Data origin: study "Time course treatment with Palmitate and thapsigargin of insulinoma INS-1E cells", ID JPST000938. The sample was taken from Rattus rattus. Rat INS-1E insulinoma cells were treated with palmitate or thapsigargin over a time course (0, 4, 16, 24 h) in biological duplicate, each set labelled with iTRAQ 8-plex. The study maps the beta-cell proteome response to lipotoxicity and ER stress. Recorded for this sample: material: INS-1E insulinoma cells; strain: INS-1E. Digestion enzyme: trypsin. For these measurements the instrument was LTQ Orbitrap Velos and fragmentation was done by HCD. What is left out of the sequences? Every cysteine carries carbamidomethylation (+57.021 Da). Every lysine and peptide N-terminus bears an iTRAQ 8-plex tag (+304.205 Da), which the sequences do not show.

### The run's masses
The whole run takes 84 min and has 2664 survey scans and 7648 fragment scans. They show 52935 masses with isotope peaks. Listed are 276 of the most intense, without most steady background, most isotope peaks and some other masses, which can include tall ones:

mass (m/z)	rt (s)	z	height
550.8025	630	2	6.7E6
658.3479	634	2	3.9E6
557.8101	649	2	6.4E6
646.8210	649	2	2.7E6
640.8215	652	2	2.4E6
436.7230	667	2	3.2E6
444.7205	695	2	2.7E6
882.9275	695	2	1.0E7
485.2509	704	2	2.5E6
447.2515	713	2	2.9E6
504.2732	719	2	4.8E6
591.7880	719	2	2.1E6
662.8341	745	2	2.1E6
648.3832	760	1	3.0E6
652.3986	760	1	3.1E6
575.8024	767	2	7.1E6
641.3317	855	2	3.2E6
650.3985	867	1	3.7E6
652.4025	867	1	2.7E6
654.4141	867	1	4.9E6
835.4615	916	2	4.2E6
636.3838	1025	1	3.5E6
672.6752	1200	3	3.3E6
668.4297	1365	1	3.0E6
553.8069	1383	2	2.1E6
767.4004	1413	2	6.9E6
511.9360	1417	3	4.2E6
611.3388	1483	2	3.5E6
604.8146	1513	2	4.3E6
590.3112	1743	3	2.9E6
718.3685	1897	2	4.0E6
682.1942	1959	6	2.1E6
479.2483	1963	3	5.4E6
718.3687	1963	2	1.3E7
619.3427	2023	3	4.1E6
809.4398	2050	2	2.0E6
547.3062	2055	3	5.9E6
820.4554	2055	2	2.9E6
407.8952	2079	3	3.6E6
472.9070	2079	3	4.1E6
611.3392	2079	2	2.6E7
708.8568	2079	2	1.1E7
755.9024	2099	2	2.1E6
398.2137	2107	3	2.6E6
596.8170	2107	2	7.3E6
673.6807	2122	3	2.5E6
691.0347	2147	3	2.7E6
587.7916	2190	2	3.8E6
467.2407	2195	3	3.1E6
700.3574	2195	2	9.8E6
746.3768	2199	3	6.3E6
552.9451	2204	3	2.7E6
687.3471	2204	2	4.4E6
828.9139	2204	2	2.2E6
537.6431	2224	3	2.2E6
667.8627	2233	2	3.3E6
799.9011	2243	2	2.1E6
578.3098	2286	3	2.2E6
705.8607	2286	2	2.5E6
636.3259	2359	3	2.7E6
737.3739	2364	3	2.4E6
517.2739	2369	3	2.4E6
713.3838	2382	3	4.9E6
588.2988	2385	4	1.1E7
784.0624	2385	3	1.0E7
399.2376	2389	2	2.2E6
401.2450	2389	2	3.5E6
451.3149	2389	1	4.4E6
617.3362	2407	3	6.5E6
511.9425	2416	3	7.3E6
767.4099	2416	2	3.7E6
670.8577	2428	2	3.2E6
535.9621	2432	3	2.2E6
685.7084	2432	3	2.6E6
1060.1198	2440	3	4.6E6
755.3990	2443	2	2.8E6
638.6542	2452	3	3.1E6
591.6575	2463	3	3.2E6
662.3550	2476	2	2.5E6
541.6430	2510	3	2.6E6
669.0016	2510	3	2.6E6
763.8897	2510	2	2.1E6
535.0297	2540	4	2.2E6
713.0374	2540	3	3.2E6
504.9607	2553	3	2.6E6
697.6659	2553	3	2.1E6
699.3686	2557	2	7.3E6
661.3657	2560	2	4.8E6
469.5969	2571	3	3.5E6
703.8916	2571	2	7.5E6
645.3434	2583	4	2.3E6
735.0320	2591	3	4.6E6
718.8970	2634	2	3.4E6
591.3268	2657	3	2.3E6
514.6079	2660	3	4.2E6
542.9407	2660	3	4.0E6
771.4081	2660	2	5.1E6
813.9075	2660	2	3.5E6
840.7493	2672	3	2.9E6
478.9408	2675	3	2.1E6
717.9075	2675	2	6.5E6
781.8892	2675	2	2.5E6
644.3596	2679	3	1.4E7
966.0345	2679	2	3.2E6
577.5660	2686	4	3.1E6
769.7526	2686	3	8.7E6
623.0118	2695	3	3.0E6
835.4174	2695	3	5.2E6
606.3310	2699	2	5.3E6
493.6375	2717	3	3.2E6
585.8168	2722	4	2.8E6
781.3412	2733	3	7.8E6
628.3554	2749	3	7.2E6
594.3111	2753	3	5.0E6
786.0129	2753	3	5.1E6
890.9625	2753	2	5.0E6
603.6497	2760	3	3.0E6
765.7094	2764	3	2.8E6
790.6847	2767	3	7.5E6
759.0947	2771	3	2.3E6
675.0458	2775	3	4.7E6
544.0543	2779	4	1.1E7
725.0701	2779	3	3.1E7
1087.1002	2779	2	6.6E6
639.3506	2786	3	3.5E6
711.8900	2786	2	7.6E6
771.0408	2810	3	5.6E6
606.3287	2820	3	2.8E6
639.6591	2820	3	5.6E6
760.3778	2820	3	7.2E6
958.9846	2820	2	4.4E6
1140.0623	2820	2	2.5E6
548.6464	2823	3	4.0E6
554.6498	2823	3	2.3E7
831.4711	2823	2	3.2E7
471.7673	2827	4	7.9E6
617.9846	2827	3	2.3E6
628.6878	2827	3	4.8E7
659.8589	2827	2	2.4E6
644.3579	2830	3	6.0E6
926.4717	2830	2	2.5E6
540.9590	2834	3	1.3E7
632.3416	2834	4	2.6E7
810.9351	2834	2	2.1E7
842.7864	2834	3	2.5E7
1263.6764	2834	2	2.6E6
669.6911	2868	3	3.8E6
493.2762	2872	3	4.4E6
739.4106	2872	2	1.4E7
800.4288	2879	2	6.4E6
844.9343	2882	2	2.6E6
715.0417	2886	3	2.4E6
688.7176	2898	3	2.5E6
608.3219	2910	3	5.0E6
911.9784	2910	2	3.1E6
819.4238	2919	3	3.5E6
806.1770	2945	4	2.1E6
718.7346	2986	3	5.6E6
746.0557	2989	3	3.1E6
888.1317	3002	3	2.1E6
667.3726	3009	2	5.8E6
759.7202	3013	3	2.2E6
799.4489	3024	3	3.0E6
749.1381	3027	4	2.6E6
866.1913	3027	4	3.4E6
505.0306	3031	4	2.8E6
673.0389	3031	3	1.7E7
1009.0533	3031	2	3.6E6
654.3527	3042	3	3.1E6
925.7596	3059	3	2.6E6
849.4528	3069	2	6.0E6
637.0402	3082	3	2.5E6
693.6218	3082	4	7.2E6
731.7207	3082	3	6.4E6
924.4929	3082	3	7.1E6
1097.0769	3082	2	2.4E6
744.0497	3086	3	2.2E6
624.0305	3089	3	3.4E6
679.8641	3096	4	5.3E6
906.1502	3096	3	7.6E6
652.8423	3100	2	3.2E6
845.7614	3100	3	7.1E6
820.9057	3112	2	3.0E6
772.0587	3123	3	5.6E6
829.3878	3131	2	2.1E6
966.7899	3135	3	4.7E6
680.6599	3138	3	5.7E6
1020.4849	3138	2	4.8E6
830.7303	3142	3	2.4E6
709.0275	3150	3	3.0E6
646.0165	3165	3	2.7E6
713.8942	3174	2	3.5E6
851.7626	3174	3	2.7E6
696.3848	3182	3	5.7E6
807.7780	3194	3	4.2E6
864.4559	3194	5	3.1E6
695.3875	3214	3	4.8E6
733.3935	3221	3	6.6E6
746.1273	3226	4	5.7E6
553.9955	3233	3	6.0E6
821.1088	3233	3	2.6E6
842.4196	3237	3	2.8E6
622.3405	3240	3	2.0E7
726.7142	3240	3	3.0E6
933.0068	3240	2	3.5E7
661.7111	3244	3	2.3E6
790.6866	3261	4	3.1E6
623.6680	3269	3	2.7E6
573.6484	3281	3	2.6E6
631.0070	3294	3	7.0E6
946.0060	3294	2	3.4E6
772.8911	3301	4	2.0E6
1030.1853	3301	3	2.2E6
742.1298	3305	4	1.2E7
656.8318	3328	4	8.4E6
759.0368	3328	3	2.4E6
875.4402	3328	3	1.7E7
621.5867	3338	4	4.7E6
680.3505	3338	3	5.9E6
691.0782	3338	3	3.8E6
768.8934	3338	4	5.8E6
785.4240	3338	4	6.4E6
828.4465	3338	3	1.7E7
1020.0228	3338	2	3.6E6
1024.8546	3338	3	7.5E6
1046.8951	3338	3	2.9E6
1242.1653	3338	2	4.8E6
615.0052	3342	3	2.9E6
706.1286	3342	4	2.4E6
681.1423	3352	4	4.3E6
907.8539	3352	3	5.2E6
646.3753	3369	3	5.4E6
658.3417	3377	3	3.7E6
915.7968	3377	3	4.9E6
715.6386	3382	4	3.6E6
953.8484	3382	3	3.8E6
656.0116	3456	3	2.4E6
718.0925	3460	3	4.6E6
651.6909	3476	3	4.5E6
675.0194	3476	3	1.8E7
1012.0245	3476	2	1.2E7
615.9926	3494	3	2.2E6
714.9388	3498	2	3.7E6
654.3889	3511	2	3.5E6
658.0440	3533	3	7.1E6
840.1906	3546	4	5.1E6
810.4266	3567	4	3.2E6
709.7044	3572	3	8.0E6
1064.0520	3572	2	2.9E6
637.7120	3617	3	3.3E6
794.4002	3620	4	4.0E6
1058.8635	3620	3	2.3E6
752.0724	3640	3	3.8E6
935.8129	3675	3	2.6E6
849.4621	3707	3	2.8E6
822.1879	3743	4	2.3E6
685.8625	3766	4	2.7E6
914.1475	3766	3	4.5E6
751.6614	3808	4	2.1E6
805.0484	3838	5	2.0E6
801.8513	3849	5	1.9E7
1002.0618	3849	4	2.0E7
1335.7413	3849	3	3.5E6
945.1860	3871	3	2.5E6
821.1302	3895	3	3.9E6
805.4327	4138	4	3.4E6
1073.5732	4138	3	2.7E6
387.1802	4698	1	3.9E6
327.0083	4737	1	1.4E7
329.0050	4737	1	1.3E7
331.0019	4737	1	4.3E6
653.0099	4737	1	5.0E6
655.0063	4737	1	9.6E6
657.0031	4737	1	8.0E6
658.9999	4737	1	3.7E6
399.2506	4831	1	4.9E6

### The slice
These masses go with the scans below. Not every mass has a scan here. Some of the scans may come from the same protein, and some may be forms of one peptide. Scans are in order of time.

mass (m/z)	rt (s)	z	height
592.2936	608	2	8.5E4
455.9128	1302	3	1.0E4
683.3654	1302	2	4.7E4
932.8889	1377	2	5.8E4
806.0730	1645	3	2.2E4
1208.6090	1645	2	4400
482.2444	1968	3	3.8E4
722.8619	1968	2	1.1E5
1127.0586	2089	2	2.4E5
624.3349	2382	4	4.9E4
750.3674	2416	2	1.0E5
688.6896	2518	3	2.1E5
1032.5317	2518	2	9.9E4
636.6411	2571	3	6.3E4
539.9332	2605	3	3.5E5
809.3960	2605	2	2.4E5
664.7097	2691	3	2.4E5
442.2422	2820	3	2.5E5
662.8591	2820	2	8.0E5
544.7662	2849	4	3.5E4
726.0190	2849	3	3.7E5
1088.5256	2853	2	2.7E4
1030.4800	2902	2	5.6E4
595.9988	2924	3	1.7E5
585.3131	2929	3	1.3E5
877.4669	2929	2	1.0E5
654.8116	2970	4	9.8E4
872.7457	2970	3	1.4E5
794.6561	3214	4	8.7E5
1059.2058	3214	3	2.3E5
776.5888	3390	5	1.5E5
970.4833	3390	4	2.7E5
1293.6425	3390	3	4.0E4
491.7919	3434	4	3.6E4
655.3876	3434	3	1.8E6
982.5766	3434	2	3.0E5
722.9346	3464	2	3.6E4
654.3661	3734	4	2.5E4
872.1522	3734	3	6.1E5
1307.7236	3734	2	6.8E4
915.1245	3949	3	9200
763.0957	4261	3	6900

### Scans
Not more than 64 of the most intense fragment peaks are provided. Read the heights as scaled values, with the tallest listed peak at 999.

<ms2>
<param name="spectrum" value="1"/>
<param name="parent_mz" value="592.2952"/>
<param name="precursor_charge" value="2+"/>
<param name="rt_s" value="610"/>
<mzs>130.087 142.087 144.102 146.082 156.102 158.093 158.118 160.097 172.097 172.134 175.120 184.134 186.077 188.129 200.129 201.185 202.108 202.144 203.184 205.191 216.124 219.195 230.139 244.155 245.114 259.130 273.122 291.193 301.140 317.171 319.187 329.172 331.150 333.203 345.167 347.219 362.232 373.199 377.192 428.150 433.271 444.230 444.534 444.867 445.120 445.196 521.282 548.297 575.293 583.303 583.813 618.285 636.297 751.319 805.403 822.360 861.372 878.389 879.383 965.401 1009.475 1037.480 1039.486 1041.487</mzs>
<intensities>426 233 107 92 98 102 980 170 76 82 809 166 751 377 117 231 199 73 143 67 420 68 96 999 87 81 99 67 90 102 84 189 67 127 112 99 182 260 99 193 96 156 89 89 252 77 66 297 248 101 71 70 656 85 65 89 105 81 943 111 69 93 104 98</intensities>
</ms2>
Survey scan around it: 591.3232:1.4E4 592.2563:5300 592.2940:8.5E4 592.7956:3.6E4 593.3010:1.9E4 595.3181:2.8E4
Best hit: GADTSSADR
Confidence: 0.99
Also possible: nothing close
Source protein: Kinesin-like protein KIF2A (Kif2a, Q9WV63, Rattus norvegicus) (or a close relative)
Interpreted peaks: y1-NH3 = 158.093; y1 = 175.120; y2-NH3 = 273.122; b1 = 362.232; b2 = 433.271; b3 = 548.297; precursor-H2O++ = 583.303; precursor-H2O++ 13C = 583.813; y6-H2O = 618.285; y6 = 636.297; y7 = 751.319; b6-H2O = 805.403; y8 = 822.360; b8 = 1009.475

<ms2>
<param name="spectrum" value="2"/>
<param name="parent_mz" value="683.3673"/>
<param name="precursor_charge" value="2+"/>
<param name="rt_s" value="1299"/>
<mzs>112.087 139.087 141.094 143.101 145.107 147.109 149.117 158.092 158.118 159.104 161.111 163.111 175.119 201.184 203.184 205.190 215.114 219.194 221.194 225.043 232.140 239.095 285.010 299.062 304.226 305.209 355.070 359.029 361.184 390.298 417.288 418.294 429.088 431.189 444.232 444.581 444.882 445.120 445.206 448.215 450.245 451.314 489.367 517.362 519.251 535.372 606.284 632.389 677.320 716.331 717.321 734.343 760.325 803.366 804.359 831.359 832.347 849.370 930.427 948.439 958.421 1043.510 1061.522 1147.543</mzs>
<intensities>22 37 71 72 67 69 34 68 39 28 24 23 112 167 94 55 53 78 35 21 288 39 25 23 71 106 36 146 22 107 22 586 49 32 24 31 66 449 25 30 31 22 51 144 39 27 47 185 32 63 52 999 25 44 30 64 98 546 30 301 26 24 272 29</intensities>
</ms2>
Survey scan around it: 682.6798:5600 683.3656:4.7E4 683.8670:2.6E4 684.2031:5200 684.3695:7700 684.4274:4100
Best hit: LVN(deam)GASASEGR
Confidence: 0.99
Also possible: nothing close
Source protein: Galectin-3-binding protein (Lgals3bp, O70513, Rattus norvegicus)
Interpreted peaks: R-NH3 immonium = 112.087; y1-NH3 = 158.092; y1 = 175.119; y2-NH3 = 215.114; y2 = 232.140; cleaved tag = 305.209; y3 = 361.184; a1 = 390.298; b1 = 418.294; y4-NH3 = 431.189; y4 = 448.215; a2 = 489.367; b2 = 517.362; y5 = 519.251; y6 = 606.284; b3 = 632.389; y7 = 677.320; y8-H2O = 716.331; y8-NH3 = 717.321; y8 = 734.343; y9-H2O = 831.359; y9-NH3 = 832.347; y9 = 849.370; y10-H2O = 930.427; y10 = 948.439

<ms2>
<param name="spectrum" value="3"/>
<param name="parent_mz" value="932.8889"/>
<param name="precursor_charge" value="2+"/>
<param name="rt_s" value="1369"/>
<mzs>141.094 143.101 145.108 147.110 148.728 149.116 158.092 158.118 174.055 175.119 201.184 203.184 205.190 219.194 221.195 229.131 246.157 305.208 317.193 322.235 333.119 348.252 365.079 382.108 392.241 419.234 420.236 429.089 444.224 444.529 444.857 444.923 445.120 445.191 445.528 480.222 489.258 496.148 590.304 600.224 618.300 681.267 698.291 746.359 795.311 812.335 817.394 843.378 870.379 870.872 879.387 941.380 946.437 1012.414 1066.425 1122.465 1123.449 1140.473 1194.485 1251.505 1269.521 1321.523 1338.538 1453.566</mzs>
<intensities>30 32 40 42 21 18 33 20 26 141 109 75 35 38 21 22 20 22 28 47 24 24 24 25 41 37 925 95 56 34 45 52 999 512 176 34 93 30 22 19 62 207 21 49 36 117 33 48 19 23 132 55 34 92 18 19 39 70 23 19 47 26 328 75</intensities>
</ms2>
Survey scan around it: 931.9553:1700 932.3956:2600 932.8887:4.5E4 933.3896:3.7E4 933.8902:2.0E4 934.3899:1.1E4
Best hit: no confident match

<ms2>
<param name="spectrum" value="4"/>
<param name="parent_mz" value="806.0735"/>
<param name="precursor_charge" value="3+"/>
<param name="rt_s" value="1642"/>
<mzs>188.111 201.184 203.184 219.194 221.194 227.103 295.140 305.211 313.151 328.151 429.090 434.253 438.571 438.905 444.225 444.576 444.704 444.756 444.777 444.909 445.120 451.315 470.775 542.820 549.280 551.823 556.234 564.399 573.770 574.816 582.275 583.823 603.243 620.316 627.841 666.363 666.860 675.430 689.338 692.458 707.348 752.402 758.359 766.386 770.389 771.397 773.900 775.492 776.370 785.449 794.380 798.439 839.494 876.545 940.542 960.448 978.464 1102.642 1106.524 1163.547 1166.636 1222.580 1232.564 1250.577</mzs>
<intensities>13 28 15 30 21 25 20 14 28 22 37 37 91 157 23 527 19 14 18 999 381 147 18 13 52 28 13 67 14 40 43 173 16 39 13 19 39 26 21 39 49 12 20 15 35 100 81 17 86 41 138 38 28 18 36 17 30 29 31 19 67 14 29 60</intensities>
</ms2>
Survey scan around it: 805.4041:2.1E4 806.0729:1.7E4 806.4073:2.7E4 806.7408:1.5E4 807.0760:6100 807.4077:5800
Best hit: EDASSPSQGSPETM(ox)QLK
Confidence: 0.99
Also possible: nothing close
Source protein: Y+L amino acid transporter 2 (Slc7a6, D3ZMM8, Rattus norvegicus)
Interpreted peaks: internal PSQ-H2O = 295.140; cleaved tag = 305.211; internal PSQ = 313.151; internal PET = 328.151; b1 = 434.253; y1 = 451.315; y5++ = 470.775; b2 = 549.280; y7-CH4SO++ = 551.823; y2 = 564.399; y7-H2O++ = 574.816; y7++ = 583.823; internal PETM(ox)Q = 603.243; b3 = 620.316; y3-NH3 = 675.430; b4-H2O = 689.338; y3 = 692.458; b4 = 707.348; a5 = 766.386; y4-CH4SO = 775.492; b5-H2O = 776.370; b5 = 794.380; y4 = 839.494; y5-CH4SO = 876.545; y5 = 940.542; b7-H2O = 960.448; b7 = 978.464; y7-CH4SO = 1102.642; b8 = 1106.524; b9 = 1163.547; y7 = 1166.636; a10 = 1222.580; b10-H2O = 1232.564; b10 = 1250.577

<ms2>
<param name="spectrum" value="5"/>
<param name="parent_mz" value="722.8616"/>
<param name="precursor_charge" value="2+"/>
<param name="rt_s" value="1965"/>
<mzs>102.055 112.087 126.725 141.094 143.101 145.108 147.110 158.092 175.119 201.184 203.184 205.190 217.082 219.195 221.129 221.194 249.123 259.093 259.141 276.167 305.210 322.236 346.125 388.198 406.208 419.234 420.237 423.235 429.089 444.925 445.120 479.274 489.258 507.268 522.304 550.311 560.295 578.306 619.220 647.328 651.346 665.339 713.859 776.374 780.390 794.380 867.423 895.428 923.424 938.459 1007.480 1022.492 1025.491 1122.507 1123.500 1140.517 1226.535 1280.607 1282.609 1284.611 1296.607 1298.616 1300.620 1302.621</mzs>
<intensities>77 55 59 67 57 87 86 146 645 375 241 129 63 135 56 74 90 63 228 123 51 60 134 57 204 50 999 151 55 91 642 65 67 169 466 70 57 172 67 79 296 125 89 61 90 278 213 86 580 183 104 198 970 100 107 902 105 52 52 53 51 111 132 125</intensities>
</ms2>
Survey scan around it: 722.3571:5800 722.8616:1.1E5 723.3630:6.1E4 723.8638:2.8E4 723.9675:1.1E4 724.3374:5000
Best hit: DSASEEVFTR
Confidence: 0.99
Also possible: nothing close
Source protein: Ubiquitin-protein ligase E3C (Ube3c, D3ZHB7, Rattus norvegicus)
Interpreted peaks: E immonium = 102.055; R-NH3 immonium = 112.087; y1-NH3 = 158.092; y1 = 175.119; internal SE = 217.082; internal FT-CO = 221.129; internal FT = 249.123; internal EE = 259.093; y2-NH3 = 259.141; y2 = 276.167; cleaved tag = 305.210; internal SEE = 346.125; y3-NH3 = 406.208; b1 = 420.237; y3 = 423.235; a2 = 479.274; b2-H2O = 489.258; b2 = 507.268; y4 = 522.304; a3 = 550.311; b3-H2O = 560.295; b3 = 578.306; b4-H2O = 647.328; y5 = 651.346; b4 = 665.339; precursor-H2O++ = 713.859; b5-H2O = 776.374; y6 = 780.390; b5 = 794.380; y7 = 867.423; a6 = 895.428; b6 = 923.424; y8 = 938.459; y9-H2O = 1007.480; b7 = 1022.492; y9 = 1025.491

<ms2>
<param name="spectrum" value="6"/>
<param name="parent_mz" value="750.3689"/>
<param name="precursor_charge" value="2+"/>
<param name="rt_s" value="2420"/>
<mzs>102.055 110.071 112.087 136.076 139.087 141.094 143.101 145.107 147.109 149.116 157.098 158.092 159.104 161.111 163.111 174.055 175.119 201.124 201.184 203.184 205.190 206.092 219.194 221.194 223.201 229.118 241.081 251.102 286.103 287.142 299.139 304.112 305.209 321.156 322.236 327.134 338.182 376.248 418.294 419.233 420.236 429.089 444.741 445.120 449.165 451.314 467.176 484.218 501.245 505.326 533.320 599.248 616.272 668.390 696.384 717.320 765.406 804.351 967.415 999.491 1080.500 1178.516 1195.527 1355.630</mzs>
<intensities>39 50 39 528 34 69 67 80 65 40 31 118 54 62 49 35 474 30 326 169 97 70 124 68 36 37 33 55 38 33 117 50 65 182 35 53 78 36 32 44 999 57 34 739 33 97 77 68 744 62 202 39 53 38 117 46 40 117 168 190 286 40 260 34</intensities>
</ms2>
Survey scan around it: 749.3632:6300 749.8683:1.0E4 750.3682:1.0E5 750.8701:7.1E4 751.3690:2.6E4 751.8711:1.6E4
Best hit: DIYSTDYYR
Confidence: 0.99
Also possible: nothing close
Source protein: High affinity nerve growth factor receptor (Ntrk1, P35739, Rattus norvegicus)
Interpreted peaks: R-NH3 immonium = 112.087; Y immonium = 136.076; y1-NH3 = 158.092; y1 = 175.119; internal YS = 251.102; internal STD-H2O = 286.103; internal YY-CO = 299.139; internal STD = 304.112; cleaved tag = 305.209; y2-NH3 = 321.156; internal YY = 327.134; y2 = 338.182; b1 = 420.236; internal YSTD = 467.176; y3 = 501.245; a2 = 505.326; b2 = 533.320; y4-NH3 = 599.248; y4 = 616.272; a3 = 668.390; b3 = 696.384; y5 = 717.320; b4-H2O = 765.406; y6 = 804.351; y7 = 967.415; b6 = 999.491; y8 = 1080.500

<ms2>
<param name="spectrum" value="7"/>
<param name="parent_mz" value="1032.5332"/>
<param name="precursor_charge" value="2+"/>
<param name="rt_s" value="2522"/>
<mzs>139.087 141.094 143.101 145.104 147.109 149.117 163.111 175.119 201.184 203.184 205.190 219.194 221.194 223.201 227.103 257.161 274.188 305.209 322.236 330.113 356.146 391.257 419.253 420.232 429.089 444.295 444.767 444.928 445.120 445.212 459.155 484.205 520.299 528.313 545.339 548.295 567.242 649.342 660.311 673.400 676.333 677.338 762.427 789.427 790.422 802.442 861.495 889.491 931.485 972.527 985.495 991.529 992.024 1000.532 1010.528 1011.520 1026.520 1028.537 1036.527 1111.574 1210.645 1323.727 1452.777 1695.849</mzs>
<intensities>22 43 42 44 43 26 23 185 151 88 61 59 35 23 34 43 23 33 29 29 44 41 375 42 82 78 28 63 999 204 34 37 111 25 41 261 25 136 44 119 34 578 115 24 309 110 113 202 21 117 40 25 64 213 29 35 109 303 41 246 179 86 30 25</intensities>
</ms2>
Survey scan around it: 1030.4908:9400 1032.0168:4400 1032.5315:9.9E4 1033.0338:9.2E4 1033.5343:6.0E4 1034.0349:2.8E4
Best hit: NEEIVM(ox)PEEQTGLVR
Confidence: 0.99
Also possible: nothing close
Source protein: Golgi brefeldin A resistant guanine nucleotide exchange factor 1 (Gbf1, F1M8X9, Rattus norvegicus)
Interpreted peaks: y1 = 175.119; internal PE = 227.103; y2-NH3 = 257.161; y2 = 274.188; cleaved tag = 305.209; internal PEE = 356.146; a1 = 391.257; b1 = 419.253; y4 = 444.295; internal PEEQ = 484.205; a2 = 520.299; y5-NH3 = 528.313; y5 = 545.339; b2 = 548.295; a3 = 649.342; b3-NH3 = 660.311; y6 = 673.400; b3 = 677.338; a4 = 762.427; b4 = 790.422; y7 = 802.442; a5 = 861.495; b5 = 889.491; y8 = 931.485; b6-CH4SO = 972.527; precursor-CH4SO++ = 1000.532; y9-H2O = 1010.528; y9-NH3 = 1011.520; y9 = 1028.537; b6 = 1036.527; y10-CH4SO = 1111.574; y11-CH4SO = 1210.645; y12-CH4SO = 1323.727; y13-CH4SO = 1452.777

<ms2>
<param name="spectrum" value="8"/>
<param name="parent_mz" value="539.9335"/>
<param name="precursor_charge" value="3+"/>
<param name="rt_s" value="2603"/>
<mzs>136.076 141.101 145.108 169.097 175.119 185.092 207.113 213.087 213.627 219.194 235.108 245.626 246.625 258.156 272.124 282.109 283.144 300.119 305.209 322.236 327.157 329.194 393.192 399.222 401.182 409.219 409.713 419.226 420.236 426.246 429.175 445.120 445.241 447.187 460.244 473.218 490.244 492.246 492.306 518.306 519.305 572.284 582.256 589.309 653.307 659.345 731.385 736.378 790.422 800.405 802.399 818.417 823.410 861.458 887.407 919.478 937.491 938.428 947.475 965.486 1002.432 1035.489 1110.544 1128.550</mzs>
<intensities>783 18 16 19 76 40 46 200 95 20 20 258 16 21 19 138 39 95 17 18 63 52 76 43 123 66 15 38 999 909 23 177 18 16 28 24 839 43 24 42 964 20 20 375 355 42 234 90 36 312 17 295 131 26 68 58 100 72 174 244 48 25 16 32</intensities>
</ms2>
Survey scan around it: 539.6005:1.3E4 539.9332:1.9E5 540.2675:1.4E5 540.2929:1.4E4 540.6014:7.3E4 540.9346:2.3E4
Best hit: DVPDSFYPAM(ox)R
Confidence: 0.99
Also possible: nothing close
Source protein: DNA ligase (Lig4, A6IWS2, Rattus norvegicus)
Interpreted peaks: Y immonium = 136.076; internal PA-CO = 141.101; internal PA = 169.097; y1 = 175.119; internal PD-CO = 185.092; internal SF-CO = 207.113; internal PD = 213.087; y4-CH4SO++ = 213.627; internal SF = 235.108; y4++ = 245.626; y2-CH4SO = 258.156; internal PDS-H2O = 282.109; internal PDS = 300.119; cleaved tag = 305.209; y5++ = 327.157; y3-CH4SO = 329.194; y3 = 393.192; b1 = 420.236; y4-CH4SO = 426.246; internal PDSF = 447.187; y4-NH3 = 473.218; y4 = 490.244; b2 = 519.305; y5-CH4SO = 589.309; y5 = 653.307; b4 = 731.385; y6-CH4SO = 736.378; a5 = 790.422; b5 = 818.417; y7-CH4SO = 823.410; y7 = 887.407; a6 = 937.491; y8-CH4SO = 938.428; b6-H2O = 947.475; b6 = 965.486; y8 = 1002.432; y9-CH4SO = 1035.489; b7-H2O = 1110.544; b7 = 1128.550

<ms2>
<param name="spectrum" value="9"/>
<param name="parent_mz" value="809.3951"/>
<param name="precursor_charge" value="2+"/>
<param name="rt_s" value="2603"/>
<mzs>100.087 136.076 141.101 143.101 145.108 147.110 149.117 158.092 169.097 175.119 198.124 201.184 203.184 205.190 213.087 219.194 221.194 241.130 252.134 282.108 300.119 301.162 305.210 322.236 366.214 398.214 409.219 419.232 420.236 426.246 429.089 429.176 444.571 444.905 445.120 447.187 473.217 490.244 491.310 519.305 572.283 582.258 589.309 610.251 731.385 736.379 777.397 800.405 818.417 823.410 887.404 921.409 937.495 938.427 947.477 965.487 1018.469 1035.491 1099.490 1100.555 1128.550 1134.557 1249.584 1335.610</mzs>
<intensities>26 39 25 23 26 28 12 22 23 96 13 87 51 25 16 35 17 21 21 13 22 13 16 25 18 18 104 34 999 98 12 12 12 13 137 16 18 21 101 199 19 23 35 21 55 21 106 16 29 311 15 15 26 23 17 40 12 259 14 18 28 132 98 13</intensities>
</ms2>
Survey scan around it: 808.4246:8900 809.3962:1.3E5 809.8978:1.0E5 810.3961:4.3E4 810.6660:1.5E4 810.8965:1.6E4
The same neutral mass as scan 8, in a different charge state and at about the same time. Recurring here: that scan's b2, b4, b5, b6, b7, y1, y4 and y7.
Best hit: DVPDSFYPAM(ox)R
Confidence: 0.99
Also possible: nothing close
Source protein: DNA ligase (Lig4, A6IWS2, Rattus norvegicus)
Interpreted peaks: Y immonium = 136.076; internal PA-CO = 141.101; y1-NH3 = 158.092; internal PA = 169.097; y1 = 175.119; internal PD = 213.087; internal PDS-H2O = 282.108; internal PDS = 300.119; cleaved tag = 305.210; b1 = 420.236; y4-CH4SO = 426.246; internal PDSF = 447.187; y4-NH3 = 473.217; y4 = 490.244; a2 = 491.310; b2 = 519.305; y5-CH4SO = 589.309; internal PDSFY = 610.251; b4 = 731.385; y6-CH4SO = 736.379; precursor-CH4SO++ = 777.397; b5 = 818.417; y7-CH4SO = 823.410; y7 = 887.404; a6 = 937.495; y8-CH4SO = 938.427; b6-H2O = 947.477; b6 = 965.487; y9-CH4SO = 1035.491; y9 = 1099.490; a7 = 1100.555; b7 = 1128.550; y10-CH4SO = 1134.557

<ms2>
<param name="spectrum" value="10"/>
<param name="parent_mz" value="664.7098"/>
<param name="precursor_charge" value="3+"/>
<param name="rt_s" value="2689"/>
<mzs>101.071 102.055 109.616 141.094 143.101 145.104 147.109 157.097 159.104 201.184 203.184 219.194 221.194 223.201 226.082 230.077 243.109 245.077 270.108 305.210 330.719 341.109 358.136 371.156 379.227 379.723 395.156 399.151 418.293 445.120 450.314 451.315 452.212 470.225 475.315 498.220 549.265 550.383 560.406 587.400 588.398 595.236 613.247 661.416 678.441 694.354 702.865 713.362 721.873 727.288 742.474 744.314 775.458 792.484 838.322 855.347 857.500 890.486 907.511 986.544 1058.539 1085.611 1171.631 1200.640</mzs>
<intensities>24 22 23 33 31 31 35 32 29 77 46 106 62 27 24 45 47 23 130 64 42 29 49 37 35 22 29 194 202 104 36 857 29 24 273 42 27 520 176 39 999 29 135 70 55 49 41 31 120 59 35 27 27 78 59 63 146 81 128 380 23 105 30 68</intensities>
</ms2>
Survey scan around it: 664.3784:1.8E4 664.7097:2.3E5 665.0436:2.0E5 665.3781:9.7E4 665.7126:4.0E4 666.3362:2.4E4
Best hit: LGLPGDEVDNQVK
Confidence: 0.99
Also possible: nothing close
Source protein: DNA-dependent protein kinase catalytic subunit (Prkdc, D3ZTN0, Rattus norvegicus)
Interpreted peaks: Q immonium = 101.071; E immonium = 102.055; internal DN = 230.077; internal NQ = 243.109; internal DE = 245.077; internal PGD = 270.108; cleaved tag = 305.210; internal DNQ = 358.136; internal PGDE = 399.151; b1 = 418.293; y1 = 451.315; b2 = 475.315; internal PGDEV = 498.220; y2 = 550.383; a3 = 560.406; b3 = 588.398; internal PGDEVD = 613.247; y3-NH3 = 661.416; y3 = 678.441; y10-NH3++ = 694.354; y10++ = 702.865; b5 = 742.474; y4-NH3 = 775.458; y4 = 792.484; b6 = 857.500; y5-NH3 = 890.486; y5 = 907.511; b7 = 986.544; b8 = 1085.611; b9 = 1200.640

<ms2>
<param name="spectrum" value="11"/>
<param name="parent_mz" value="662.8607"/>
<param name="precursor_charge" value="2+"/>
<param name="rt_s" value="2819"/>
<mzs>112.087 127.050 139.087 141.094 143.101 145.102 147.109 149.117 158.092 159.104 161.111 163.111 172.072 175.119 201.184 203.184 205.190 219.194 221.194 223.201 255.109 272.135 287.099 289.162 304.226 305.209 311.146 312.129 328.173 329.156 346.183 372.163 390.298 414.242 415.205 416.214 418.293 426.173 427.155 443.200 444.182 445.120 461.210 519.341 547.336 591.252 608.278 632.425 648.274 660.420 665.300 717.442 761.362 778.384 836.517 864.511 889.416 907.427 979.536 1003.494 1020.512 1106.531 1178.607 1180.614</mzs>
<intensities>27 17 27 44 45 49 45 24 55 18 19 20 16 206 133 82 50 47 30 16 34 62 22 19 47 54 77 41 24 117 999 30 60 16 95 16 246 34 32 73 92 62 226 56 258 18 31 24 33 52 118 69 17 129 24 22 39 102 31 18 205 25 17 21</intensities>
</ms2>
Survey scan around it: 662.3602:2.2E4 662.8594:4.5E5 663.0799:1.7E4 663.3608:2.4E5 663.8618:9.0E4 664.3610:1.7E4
Best hit: LEIGFN(deam)GNR
Confidence: 0.99
Also possible: nothing close
Source protein: Transmembrane 9 superfamily member (Tm9sf3, D3ZUD8, Rattus norvegicus)
Interpreted peaks: R-NH3 immonium = 112.087; y1-NH3 = 158.092; internal GN = 172.072; y1 = 175.119; y2-NH3 = 272.135; internal N(deam)GN = 287.099; y2 = 289.162; cleaved tag = 305.209; y3-H2O = 328.173; y3-NH3 = 329.156; y3 = 346.183; a1 = 390.298; b1 = 418.293; y4-H2O = 443.200; y4-NH3 = 444.182; y4 = 461.210; a2 = 519.341; b2 = 547.336; y5-NH3 = 591.252; y5 = 608.278; a3 = 632.425; y6-NH3 = 648.274; b3 = 660.420; y6 = 665.300; b4 = 717.442; y7-NH3 = 761.362; y7 = 778.384; a5 = 836.517; b5 = 864.511; y8-H2O = 889.416; y8 = 907.427; b6 = 979.536

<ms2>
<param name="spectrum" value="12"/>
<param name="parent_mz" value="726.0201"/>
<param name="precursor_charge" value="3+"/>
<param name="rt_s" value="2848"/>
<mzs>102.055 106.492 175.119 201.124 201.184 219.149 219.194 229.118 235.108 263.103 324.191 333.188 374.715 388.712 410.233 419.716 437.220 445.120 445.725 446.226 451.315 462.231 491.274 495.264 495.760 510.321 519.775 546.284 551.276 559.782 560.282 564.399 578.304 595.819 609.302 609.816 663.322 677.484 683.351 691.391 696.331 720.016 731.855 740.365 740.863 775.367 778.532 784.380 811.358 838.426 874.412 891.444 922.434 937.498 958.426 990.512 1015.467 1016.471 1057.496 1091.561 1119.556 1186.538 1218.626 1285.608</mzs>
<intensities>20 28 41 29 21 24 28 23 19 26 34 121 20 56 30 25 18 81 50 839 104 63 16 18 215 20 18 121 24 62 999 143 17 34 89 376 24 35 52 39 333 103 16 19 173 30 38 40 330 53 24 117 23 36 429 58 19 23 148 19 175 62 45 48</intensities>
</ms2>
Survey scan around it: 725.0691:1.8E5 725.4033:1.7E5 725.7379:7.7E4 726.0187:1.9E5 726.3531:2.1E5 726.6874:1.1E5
Best hit: RGEEDVEVFDSFEGTR
Confidence: 0.99
Also possible: nothing close
Source protein: FAST kinase domains 5 (Fastkd5, A0A8I6AAM0, Rattus norvegicus)
Interpreted peaks: E immonium = 102.055; y1 = 175.119; internal VE-CO = 201.124; internal VE = 229.118; internal SF = 235.108; internal FD = 263.103; b3++ = 324.191; y3 = 333.188; b4++ = 388.712; b5-H2O++ = 437.220; b5++ = 446.226; y4 = 462.231; b6++ = 495.760; b7-H2O++ = 551.276; b7++ = 560.282; y5 = 609.302; b8++ = 609.816; b9++ = 683.351; y6 = 696.331; precursor-H2O+++ = 720.016; b10-H2O++ = 731.855; b10++ = 740.863; b11-H2O++ = 775.367; b11++ = 784.380; y7 = 811.358; b5-NH3 = 874.412; b5 = 891.444; b13++ = 922.434; y8 = 958.426; b6 = 990.512; y9 = 1057.496; a7 = 1091.561; b7 = 1119.556; y10 = 1186.538; b8 = 1218.626; y11 = 1285.608

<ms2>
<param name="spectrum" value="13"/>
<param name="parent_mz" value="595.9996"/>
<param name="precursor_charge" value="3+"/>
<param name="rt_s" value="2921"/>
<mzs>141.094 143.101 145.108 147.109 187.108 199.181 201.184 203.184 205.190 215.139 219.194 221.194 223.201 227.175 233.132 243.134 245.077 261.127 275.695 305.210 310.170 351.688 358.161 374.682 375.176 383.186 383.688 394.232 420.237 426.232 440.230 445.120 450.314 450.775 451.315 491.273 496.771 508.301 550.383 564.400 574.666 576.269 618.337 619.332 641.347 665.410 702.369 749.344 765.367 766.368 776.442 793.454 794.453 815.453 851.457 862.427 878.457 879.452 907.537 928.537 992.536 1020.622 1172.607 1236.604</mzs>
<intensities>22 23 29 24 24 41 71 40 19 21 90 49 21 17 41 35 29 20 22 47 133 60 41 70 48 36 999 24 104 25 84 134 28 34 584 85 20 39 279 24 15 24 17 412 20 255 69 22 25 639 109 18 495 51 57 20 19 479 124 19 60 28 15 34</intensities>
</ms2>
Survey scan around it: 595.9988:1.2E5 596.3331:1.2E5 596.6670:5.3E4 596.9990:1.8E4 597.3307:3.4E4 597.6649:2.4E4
Best hit: DAQM(ox)LIEDVK
Confidence: 0.99
Also possible: nothing close
Source protein: Transcription elongation factor SPT6 (Supt6h, A0A8I6AFN6, Rattus norvegicus)
Interpreted peaks: internal LI-CO = 199.181; internal IE-CO = 215.139; internal LI = 227.175; internal M(ox)L-CO = 233.132; internal IE = 243.134; internal ED = 245.077; internal M(ox)L = 261.127; y2++ = 275.695; cleaved tag = 305.210; internal IED = 358.161; b1 = 420.237; y1 = 451.315; b2 = 491.273; y2 = 550.383; precursor-CH4SO+++ = 574.666; b3 = 619.332; y3 = 665.410; b4-CH4SO = 702.369; b4-NH3 = 749.344; b4 = 766.368; y4-H2O = 776.442; y4 = 794.453; b5-CH4SO = 815.453; a5 = 851.457; b5-NH3 = 862.427; b5 = 879.452; y5 = 907.537; b6-CH4SO = 928.537; b6 = 992.536; y6 = 1020.622; b8-CH4SO = 1172.607; b8 = 1236.604

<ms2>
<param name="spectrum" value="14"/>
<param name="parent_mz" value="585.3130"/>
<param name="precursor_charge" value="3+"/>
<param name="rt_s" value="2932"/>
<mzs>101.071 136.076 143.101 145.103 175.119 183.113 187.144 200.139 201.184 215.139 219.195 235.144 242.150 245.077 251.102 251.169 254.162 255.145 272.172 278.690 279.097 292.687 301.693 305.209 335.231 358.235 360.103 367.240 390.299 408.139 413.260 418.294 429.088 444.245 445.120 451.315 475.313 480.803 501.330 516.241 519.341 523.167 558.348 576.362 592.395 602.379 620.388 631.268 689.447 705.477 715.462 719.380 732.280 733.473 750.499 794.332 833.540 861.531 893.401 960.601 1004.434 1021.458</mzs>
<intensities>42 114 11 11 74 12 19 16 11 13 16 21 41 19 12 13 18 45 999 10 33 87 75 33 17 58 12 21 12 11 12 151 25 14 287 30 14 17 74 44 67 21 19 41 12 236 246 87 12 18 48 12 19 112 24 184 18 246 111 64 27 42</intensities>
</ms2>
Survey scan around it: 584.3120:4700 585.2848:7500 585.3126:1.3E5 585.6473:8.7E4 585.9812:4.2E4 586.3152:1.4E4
Best hit: LTTLQVYDEDPR
Confidence: 0.99
Also possible: nothing close
Source protein: tRNA endonuclease ANKZF1 (Ankzf1, Q66H85, Rattus norvegicus)
Interpreted peaks: Q immonium = 101.071; Y immonium = 136.076; y1 = 175.119; internal TL-CO = 187.144; internal TL = 215.139; internal LQ = 242.150; internal DE = 245.077; internal YD-CO = 251.102; y2-H2O = 254.162; y2-NH3 = 255.145; y2 = 272.172; internal YD = 279.097; cleaved tag = 305.209; internal DED = 360.103; a1 = 390.299; internal YDE = 408.139; b1 = 418.294; internal TTLQ = 444.245; b2-H2O = 501.330; y4 = 516.241; b2 = 519.341; internal YDED = 523.167; a3 = 592.395; b3-H2O = 602.379; b3 = 620.388; y5 = 631.268; a4 = 705.477; b4-H2O = 715.462; b4 = 733.473; y6 = 794.332; a5 = 833.540; b5 = 861.531; y7 = 893.401; b6 = 960.601; y8-NH3 = 1004.434; y8 = 1021.458

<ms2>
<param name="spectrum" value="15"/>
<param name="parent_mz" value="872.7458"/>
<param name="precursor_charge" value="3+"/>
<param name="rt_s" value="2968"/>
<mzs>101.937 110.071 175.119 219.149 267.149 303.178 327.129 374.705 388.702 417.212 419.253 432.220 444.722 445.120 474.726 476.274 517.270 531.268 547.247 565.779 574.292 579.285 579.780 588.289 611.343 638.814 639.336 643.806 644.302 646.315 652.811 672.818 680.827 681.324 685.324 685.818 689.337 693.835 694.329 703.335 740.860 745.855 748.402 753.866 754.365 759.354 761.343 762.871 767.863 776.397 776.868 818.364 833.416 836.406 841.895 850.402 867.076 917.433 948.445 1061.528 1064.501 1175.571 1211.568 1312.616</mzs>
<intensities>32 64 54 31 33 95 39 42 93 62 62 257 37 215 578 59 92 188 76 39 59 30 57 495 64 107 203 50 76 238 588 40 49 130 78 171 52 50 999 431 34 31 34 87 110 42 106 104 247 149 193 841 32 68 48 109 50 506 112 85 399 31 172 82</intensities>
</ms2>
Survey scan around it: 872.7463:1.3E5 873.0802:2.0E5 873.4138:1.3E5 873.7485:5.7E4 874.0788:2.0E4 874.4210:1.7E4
Best hit: NGYHGDLNETFFVGDVDEGAR
Confidence: 0.99
Also possible: nothing close
Source protein: Methionine aminopeptidase (Metap1, D3ZE72, Rattus norvegicus)
Interpreted peaks: H immonium = 110.071; y1 = 175.119; y3 = 303.178; b4++ = 388.702; b5++ = 417.212; b1 = 419.253; y4 = 432.220; b6++ = 474.726; b2 = 476.274; b7++ = 531.268; y5 = 547.247; b8-H2O++ = 579.285; b8-NH3++ = 579.780; b8++ = 588.289; a3 = 611.343; b3 = 639.336; b9-H2O++ = 643.806; b9-NH3++ = 644.302; y6 = 646.315; b9++ = 652.811; b10-H2O++ = 694.329; b10++ = 703.335; a4 = 748.402; y7 = 761.343; b11-H2O++ = 767.863; b4 = 776.397; b11++ = 776.868; y8 = 818.364; b5 = 833.416; b12-NH3++ = 841.895; b12++ = 850.402; precursor-NH3+++ = 867.076; y9 = 917.433; b6 = 948.445; b7 = 1061.528; y10 = 1064.501; b8 = 1175.571; y11 = 1211.568; y12 = 1312.616

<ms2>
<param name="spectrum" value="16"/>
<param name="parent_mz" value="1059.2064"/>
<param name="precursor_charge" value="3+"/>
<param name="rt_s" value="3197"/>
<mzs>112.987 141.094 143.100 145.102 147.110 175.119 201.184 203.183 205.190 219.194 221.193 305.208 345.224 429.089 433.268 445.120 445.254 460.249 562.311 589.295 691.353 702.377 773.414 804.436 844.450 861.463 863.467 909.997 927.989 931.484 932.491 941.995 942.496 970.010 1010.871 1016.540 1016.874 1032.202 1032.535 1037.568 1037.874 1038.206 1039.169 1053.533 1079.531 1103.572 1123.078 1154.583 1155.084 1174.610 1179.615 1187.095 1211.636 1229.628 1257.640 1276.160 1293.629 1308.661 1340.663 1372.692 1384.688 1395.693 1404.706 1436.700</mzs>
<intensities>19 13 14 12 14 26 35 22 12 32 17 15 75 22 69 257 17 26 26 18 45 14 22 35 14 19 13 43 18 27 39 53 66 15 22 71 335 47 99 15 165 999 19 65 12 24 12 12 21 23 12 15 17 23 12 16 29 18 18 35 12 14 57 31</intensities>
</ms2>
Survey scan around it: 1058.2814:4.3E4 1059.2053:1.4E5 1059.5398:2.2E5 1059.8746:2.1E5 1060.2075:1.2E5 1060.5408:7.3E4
Best hit: QEELGAM(ox)VDKEM(ox)AATSAAIEDAVR
Confidence: 0.99
Also possible: nothing close
Source protein: Huntingtin-interacting protein 1-related protein (Hip1r, Q99PW9, Rattus norvegicus)
Interpreted peaks: y1 = 175.119; cleaved tag = 305.208; y3 = 345.224; b1 = 433.268; y4 = 460.249; b2 = 562.311; y5 = 589.295; b3 = 691.353; y6 = 702.377; y7 = 773.414; b4 = 804.436; y8 = 844.450; b5 = 861.463; b10++ = 863.467; y15-CH4SO++ = 909.997; b11++ = 927.989; y9 = 931.484; b6 = 932.491; y15++ = 941.995; y15++ 13C = 942.496; y10 = 1032.535; precursor-CH4SO+++ = 1037.874; precursor-NH3+++ = 1053.533; b7 = 1079.531; y11 = 1103.572; b15++ = 1123.078; y12 = 1174.610; b9-CH4SO = 1229.628; y13-CH4SO = 1257.640; b9 = 1293.629

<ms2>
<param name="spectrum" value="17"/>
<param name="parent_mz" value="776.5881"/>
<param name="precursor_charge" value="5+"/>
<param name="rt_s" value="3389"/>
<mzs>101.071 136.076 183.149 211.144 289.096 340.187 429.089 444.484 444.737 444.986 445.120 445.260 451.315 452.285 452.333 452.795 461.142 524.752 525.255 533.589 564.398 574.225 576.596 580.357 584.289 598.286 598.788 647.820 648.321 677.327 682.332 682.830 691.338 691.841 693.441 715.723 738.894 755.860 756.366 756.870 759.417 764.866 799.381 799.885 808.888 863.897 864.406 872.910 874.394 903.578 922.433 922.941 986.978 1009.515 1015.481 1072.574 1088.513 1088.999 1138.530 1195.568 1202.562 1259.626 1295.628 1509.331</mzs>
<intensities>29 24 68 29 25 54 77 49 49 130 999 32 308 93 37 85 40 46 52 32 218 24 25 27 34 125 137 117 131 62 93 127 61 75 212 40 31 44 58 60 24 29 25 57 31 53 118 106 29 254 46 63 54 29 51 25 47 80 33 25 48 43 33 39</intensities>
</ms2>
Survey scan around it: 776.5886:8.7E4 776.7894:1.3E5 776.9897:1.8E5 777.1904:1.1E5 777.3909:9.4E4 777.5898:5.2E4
Best hit: HGFETGDFVSFSEVQ(deam)GM(ox)VQLNGCQPIEIK
Confidence: 0.70
Also possible: HGFETGDFVSFSEVQGM(ox)VQLN(deam)GCQPIEIK (confidence 0.15)
Source protein: Ubiquitin-like modifier-activating enzyme 1 (Uba1, Q5U300, Rattus norvegicus)
Interpreted peaks under the best match: Q immonium = 101.071; internal PI-CO = 183.149; internal PI = 211.144; internal CQ = 289.096; internal PIE = 340.187; y1 = 451.315; y5++ = 452.285; b7++ = 524.752; b7++ 13C = 525.255; y2 = 564.398; b8++ = 598.286; b8++ 13C = 598.788; b9++ = 647.820; b9++ 13C = 648.321; b10-H2O++ = 682.332; b10-H2O++ 13C = 682.830; b10++ = 691.338; b10++ 13C = 691.841; y3 = 693.441; b11-H2O++ = 755.860; b11-H2O++ 13C = 756.366; b11-H2O++ 13C2 = 756.870; b11++ = 764.866; b12-H2O++ = 799.381; b13-H2O++ = 863.897; b13++ = 872.910; y5 = 903.578; b14++ = 922.433; b14++ 13C = 922.941; b15++ = 986.978; y15-H2O++ = 1009.515; b16++ = 1015.481; b17++ = 1088.999; b18++ = 1138.530; b8 = 1195.568; b19++ = 1202.562

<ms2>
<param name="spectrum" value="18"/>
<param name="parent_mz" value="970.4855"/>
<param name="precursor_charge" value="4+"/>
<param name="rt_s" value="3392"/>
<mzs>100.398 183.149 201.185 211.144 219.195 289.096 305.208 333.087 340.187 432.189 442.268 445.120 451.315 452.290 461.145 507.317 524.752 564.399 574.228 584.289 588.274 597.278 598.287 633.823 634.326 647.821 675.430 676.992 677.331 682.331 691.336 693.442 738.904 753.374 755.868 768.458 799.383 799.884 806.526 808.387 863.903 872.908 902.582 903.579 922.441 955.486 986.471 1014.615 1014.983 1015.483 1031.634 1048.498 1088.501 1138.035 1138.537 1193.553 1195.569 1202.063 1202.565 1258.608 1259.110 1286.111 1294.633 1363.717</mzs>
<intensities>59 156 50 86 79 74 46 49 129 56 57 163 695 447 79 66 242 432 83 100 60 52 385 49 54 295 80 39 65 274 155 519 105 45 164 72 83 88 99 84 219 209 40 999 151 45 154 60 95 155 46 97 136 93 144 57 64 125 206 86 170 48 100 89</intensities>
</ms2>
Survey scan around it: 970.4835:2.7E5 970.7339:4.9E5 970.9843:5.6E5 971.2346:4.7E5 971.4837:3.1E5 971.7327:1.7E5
Best hit: HGFETGDFVSFSEVQGM(ox)VQLN(deam)GCQPIEIK
Confidence: 0.98
Also possible: nothing close
Source protein: Ubiquitin-like modifier-activating enzyme 1 (Uba1, Q5U300, Rattus norvegicus)
Interpreted peaks: internal PI-CO = 183.149; internal PI = 211.144; internal CQ = 289.096; cleaved tag = 305.208; internal N(deam)GC = 333.087; internal PIE = 340.187; internal VQGM(ox) = 432.189; b1 = 442.268; y1 = 451.315; y5++ = 452.290; internal N(deam)GCQ = 461.145; y6-H2O++ = 507.317; b7++ = 524.752; y2 = 564.399; b8++ = 598.287; b9++ = 647.821; y3-H2O = 675.430; b10-H2O++ = 682.331; b10++ = 691.336; y3 = 693.442; y10++ = 738.904; b11-H2O++ = 755.868; b12-H2O++ = 799.383; b12-H2O++ 13C = 799.884; y4 = 806.526; b12++ = 808.387; b13-H2O++ = 863.903; b13++ = 872.908; y5 = 903.579; b14++ = 922.441; b15++ = 986.471; y6-NH3 = 1014.615; b16++ = 1014.983; b16++ 13C = 1015.483; y6 = 1031.634; b7 = 1048.498; b17++ = 1088.501; b18++ = 1138.035; b18++ 13C = 1138.537; b19-NH3++ = 1193.553; b8 = 1195.569; b19++ = 1202.063; b19++ 13C = 1202.565; b20++ = 1258.608; b20++ 13C = 1259.110; b9 = 1294.633; y9 = 1363.717

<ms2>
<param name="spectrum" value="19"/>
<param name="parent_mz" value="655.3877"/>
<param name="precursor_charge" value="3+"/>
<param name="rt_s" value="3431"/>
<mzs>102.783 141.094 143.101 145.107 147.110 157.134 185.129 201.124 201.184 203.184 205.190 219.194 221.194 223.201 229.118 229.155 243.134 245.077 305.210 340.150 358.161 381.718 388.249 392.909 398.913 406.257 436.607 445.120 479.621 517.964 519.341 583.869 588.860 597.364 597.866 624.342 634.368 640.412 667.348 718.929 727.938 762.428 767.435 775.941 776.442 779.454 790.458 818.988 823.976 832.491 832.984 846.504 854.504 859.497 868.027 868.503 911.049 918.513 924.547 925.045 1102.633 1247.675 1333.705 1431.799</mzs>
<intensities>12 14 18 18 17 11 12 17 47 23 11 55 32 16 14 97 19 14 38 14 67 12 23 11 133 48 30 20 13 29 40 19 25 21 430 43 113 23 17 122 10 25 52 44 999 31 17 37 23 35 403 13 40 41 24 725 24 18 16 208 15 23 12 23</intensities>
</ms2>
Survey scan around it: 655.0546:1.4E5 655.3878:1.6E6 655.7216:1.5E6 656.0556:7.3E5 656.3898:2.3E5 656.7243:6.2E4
Best hit: TLDQKLEDIALP
Confidence: 0.99
Also possible: nothing close
Source protein: Syntaxin-binding protein 2 (Stxbp2, Q62753, Rattus norvegicus)
Interpreted peaks: internal IA-CO = 157.134; internal IA = 185.129; internal LD-CO = 201.124; internal LD = 229.118; y2 = 229.155; internal LE = 243.134; internal ED = 245.077; cleaved tag = 305.210; internal LED-H2O = 340.150; internal LED = 358.161; b1 = 406.257; b2 = 519.341; b5-H2O++ = 588.860; b5++ = 597.866; b3 = 634.368; b7++ = 718.929; b4 = 762.428; b8-H2O++ = 767.435; b8++ = 776.442; internal KLED = 790.458; b9-H2O++ = 823.976; b9++ = 832.984; b10-H2O++ = 859.497; b10++ = 868.503; b11++ = 925.045

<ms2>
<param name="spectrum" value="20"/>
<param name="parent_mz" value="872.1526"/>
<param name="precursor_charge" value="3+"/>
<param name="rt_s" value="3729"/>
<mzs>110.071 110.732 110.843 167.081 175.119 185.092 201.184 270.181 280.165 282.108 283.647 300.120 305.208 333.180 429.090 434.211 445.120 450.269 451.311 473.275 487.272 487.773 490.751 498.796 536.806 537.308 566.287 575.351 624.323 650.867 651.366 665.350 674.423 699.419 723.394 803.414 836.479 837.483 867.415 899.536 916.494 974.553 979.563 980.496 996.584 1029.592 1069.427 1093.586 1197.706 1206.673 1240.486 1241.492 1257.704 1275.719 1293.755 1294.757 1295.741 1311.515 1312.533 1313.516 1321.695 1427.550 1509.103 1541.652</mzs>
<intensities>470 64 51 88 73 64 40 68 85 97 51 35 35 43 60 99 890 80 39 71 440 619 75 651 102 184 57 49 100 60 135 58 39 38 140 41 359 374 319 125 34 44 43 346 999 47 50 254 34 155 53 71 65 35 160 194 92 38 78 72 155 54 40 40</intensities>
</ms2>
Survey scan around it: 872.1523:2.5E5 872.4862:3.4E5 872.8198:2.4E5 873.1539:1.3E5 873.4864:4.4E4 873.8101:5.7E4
Best hit: NM(ox)VSDLLIDPSLPPQVISSLR
Confidence: 0.99
Also possible: nothing close
Source protein: cGMP-inhibited 3',5'-cyclic phosphodiesterase 3B (Pde3b, Q63085, Rattus norvegicus)
Interpreted peaks: y1 = 175.119; internal DPS-H2O = 282.108; internal DPS = 300.120; cleaved tag = 305.208; y8++ = 450.269; y9++ = 498.796; b2 = 566.287; y5 = 575.351; b3 = 665.350; y6 = 674.423; b5-CH4SO = 803.414; b5 = 867.415; y8 = 899.536; b6-CH4SO = 916.494; y9-NH3 = 979.563; b6 = 980.496; y9 = 996.584; b7-CH4SO = 1029.592; b7 = 1093.586; b8 = 1206.673; b9-CH4SO = 1257.704; y12 = 1293.755; y12 13C = 1294.757; y12 13C2 = 1295.741; b9 = 1321.695

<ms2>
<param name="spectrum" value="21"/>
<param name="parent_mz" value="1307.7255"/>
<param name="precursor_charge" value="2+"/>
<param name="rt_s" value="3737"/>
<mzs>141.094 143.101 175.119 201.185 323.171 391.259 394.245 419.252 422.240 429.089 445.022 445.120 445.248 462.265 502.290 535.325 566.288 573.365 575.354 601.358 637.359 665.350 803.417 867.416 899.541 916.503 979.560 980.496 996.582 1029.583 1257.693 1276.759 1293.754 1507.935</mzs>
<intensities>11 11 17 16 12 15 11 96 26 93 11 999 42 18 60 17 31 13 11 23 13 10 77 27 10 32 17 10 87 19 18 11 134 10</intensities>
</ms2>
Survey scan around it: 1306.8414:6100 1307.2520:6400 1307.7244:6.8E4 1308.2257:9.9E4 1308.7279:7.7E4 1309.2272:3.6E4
Same neutral mass as scan 20, in a different charge state and at about the same time. The peaks in common include scan 20's b3, b5, b6, y1, y5, y8, y9 and y12.
Best hit: NM(ox)VSDLLIDPSLPPQVISSLR
Confidence: 0.99
Also possible: nothing close
Source protein: cGMP-inhibited 3',5'-cyclic phosphodiesterase 3B (Pde3b, Q63085, Rattus norvegicus)
Interpreted peaks: y1 = 175.119; internal PPQ = 323.171; a1 = 391.259; b1 = 419.252; internal PPQV = 422.240; y4-NH3 = 445.248; y4 = 462.265; b2-CH4SO = 502.290; internal PPQVI = 535.325; b2 = 566.288; y5 = 575.354; b3-CH4SO = 601.358; a3 = 637.359; b3 = 665.350; b5-CH4SO = 803.417; b5 = 867.416; y8 = 899.541; b6-CH4SO = 916.503; y9-NH3 = 979.560; b6 = 980.496; y9 = 996.582; b7-CH4SO = 1029.583; b9-CH4SO = 1257.693; y12 = 1293.754

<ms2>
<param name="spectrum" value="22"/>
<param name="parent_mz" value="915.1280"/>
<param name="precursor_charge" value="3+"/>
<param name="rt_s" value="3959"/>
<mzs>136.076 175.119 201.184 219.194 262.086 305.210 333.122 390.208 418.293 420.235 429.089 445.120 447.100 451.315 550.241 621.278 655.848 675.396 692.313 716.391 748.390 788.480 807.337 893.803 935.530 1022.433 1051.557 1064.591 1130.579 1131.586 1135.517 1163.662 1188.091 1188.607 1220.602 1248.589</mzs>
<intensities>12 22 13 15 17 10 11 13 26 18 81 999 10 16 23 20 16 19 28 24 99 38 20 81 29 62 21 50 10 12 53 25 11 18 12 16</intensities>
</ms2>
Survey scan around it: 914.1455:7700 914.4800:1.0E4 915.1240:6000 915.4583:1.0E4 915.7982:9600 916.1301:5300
Best hit: IEQLFEVM(ox)NAILSQDAACSQR
Confidence: 0.99
Also possible: nothing close
Source protein: DNA-dependent protein kinase catalytic subunit (Prkdc, D3ZTN0, Rattus norvegicus)
Interpreted peaks: y1 = 175.119; cleaved tag = 305.210; internal M(ox)NA = 333.122; y3 = 390.208; b1 = 418.293; y4 = 550.241; y5 = 621.278; b3 = 675.396; y6 = 692.313; b4 = 788.480; y7 = 807.337; precursor-CH4SO+++ = 893.803; b5 = 935.530; y9 = 1022.433; b6 = 1064.591; y10 = 1135.517; b7 = 1163.662; y11 = 1248.589

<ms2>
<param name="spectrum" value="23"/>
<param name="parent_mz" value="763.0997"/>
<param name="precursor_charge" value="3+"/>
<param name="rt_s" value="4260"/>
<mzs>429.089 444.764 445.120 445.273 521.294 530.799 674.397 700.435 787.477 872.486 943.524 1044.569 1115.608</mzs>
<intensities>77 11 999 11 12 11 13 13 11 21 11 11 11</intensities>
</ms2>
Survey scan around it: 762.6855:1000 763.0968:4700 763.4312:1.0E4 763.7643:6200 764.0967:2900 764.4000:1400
Best hit: no peptide assigned

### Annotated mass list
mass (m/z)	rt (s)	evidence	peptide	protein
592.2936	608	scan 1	GADTSSADR	Kif2a (or a close relative)
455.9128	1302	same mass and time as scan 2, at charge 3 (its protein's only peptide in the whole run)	LVN(deam)GASASEGR	Lgals3bp (rests on one peptide)
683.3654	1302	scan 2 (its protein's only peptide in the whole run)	LVN(deam)GASASEGR	Lgals3bp (rests on one peptide)
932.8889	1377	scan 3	unknown	-
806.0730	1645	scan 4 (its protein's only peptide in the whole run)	EDASSPSQGSPETM(ox)QLK	Slc7a6 (rests on one peptide)
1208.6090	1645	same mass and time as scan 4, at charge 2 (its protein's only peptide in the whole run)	EDASSPSQGSPETM(ox)QLK	Slc7a6 (rests on one peptide)
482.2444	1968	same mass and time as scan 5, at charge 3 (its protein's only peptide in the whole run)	DSASEEVFTR	Ube3c (rests on one peptide)
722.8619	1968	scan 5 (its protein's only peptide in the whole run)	DSASEEVFTR	Ube3c (rests on one peptide)
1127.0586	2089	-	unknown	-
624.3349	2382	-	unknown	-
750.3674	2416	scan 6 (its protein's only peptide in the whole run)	DIYSTDYYR	Ntrk1 (rests on one peptide)
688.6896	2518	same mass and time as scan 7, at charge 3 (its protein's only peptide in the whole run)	NEEIVM(ox)PEEQTGLVR	Gbf1 (rests on one peptide)
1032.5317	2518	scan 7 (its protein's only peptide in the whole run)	NEEIVM(ox)PEEQTGLVR	Gbf1 (rests on one peptide)
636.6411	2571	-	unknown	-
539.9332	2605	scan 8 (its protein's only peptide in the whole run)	DVPDSFYPAM(ox)R	Lig4 (rests on one peptide)
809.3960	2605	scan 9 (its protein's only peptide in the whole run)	DVPDSFYPAM(ox)R	Lig4 (rests on one peptide)
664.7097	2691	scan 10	LGLPGDEVDNQVK	Prkdc
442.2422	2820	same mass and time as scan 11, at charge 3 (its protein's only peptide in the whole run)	LEIGFN(deam)GNR	Tm9sf3 (rests on one peptide)
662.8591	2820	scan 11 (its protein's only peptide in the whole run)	LEIGFN(deam)GNR	Tm9sf3 (rests on one peptide)
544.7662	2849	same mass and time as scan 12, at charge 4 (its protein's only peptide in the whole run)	RGEEDVEVFDSFEGTR	Fastkd5 (rests on one peptide)
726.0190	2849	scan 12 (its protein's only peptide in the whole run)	RGEEDVEVFDSFEGTR	Fastkd5 (rests on one peptide)
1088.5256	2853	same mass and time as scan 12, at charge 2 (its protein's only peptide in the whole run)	RGEEDVEVFDSFEGTR	Fastkd5 (rests on one peptide)
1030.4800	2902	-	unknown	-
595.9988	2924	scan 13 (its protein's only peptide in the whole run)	DAQM(ox)LIEDVK	Supt6h (rests on one peptide)
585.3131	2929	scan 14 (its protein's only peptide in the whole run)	LTTLQVYDEDPR	Ankzf1 (rests on one peptide)
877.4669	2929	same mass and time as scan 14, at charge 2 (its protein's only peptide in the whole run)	LTTLQVYDEDPR	Ankzf1 (rests on one peptide)
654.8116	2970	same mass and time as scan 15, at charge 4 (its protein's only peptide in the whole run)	NGYHGDLNETFFVGDVDEGAR	Metap1 (rests on one peptide)
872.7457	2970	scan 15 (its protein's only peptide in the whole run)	NGYHGDLNETFFVGDVDEGAR	Metap1 (rests on one peptide)
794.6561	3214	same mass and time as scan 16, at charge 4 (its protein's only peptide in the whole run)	QEELGAM(ox)VDKEM(ox)AATSAAIEDAVR	Hip1r (rests on one peptide)
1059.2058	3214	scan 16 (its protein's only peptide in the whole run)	QEELGAM(ox)VDKEM(ox)AATSAAIEDAVR	Hip1r (rests on one peptide)
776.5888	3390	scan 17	HGFETGDFVSFSEVQ(deam)GM(ox)VQLNGCQPIEIK (uncertain)	Uba1
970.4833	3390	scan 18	HGFETGDFVSFSEVQGM(ox)VQLN(deam)GCQPIEIK	Uba1
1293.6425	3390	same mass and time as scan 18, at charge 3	HGFETGDFVSFSEVQGM(ox)VQLN(deam)GCQPIEIK	Uba1
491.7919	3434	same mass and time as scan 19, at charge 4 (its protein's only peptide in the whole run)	TLDQKLEDIALP	Stxbp2 (rests on one peptide)
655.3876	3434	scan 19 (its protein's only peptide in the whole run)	TLDQKLEDIALP	Stxbp2 (rests on one peptide)
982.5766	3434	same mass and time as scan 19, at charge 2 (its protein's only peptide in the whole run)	TLDQKLEDIALP	Stxbp2 (rests on one peptide)
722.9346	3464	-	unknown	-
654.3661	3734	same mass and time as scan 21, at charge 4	NM(ox)VSDLLIDPSLPPQVISSLR	Pde3b
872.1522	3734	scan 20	NM(ox)VSDLLIDPSLPPQVISSLR	Pde3b
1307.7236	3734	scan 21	NM(ox)VSDLLIDPSLPPQVISSLR	Pde3b
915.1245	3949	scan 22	IEQLFEVM(ox)NAILSQDAACSQR	Prkdc
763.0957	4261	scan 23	unknown	-

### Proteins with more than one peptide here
- Scans 10 and 22: 2 peptides of DNA-dependent protein kinase catalytic subunit (Prkdc, D3ZTN0, Rattus norvegicus). These scans cover residues 2703-2715 and 3762-3782 of its 4126 residues.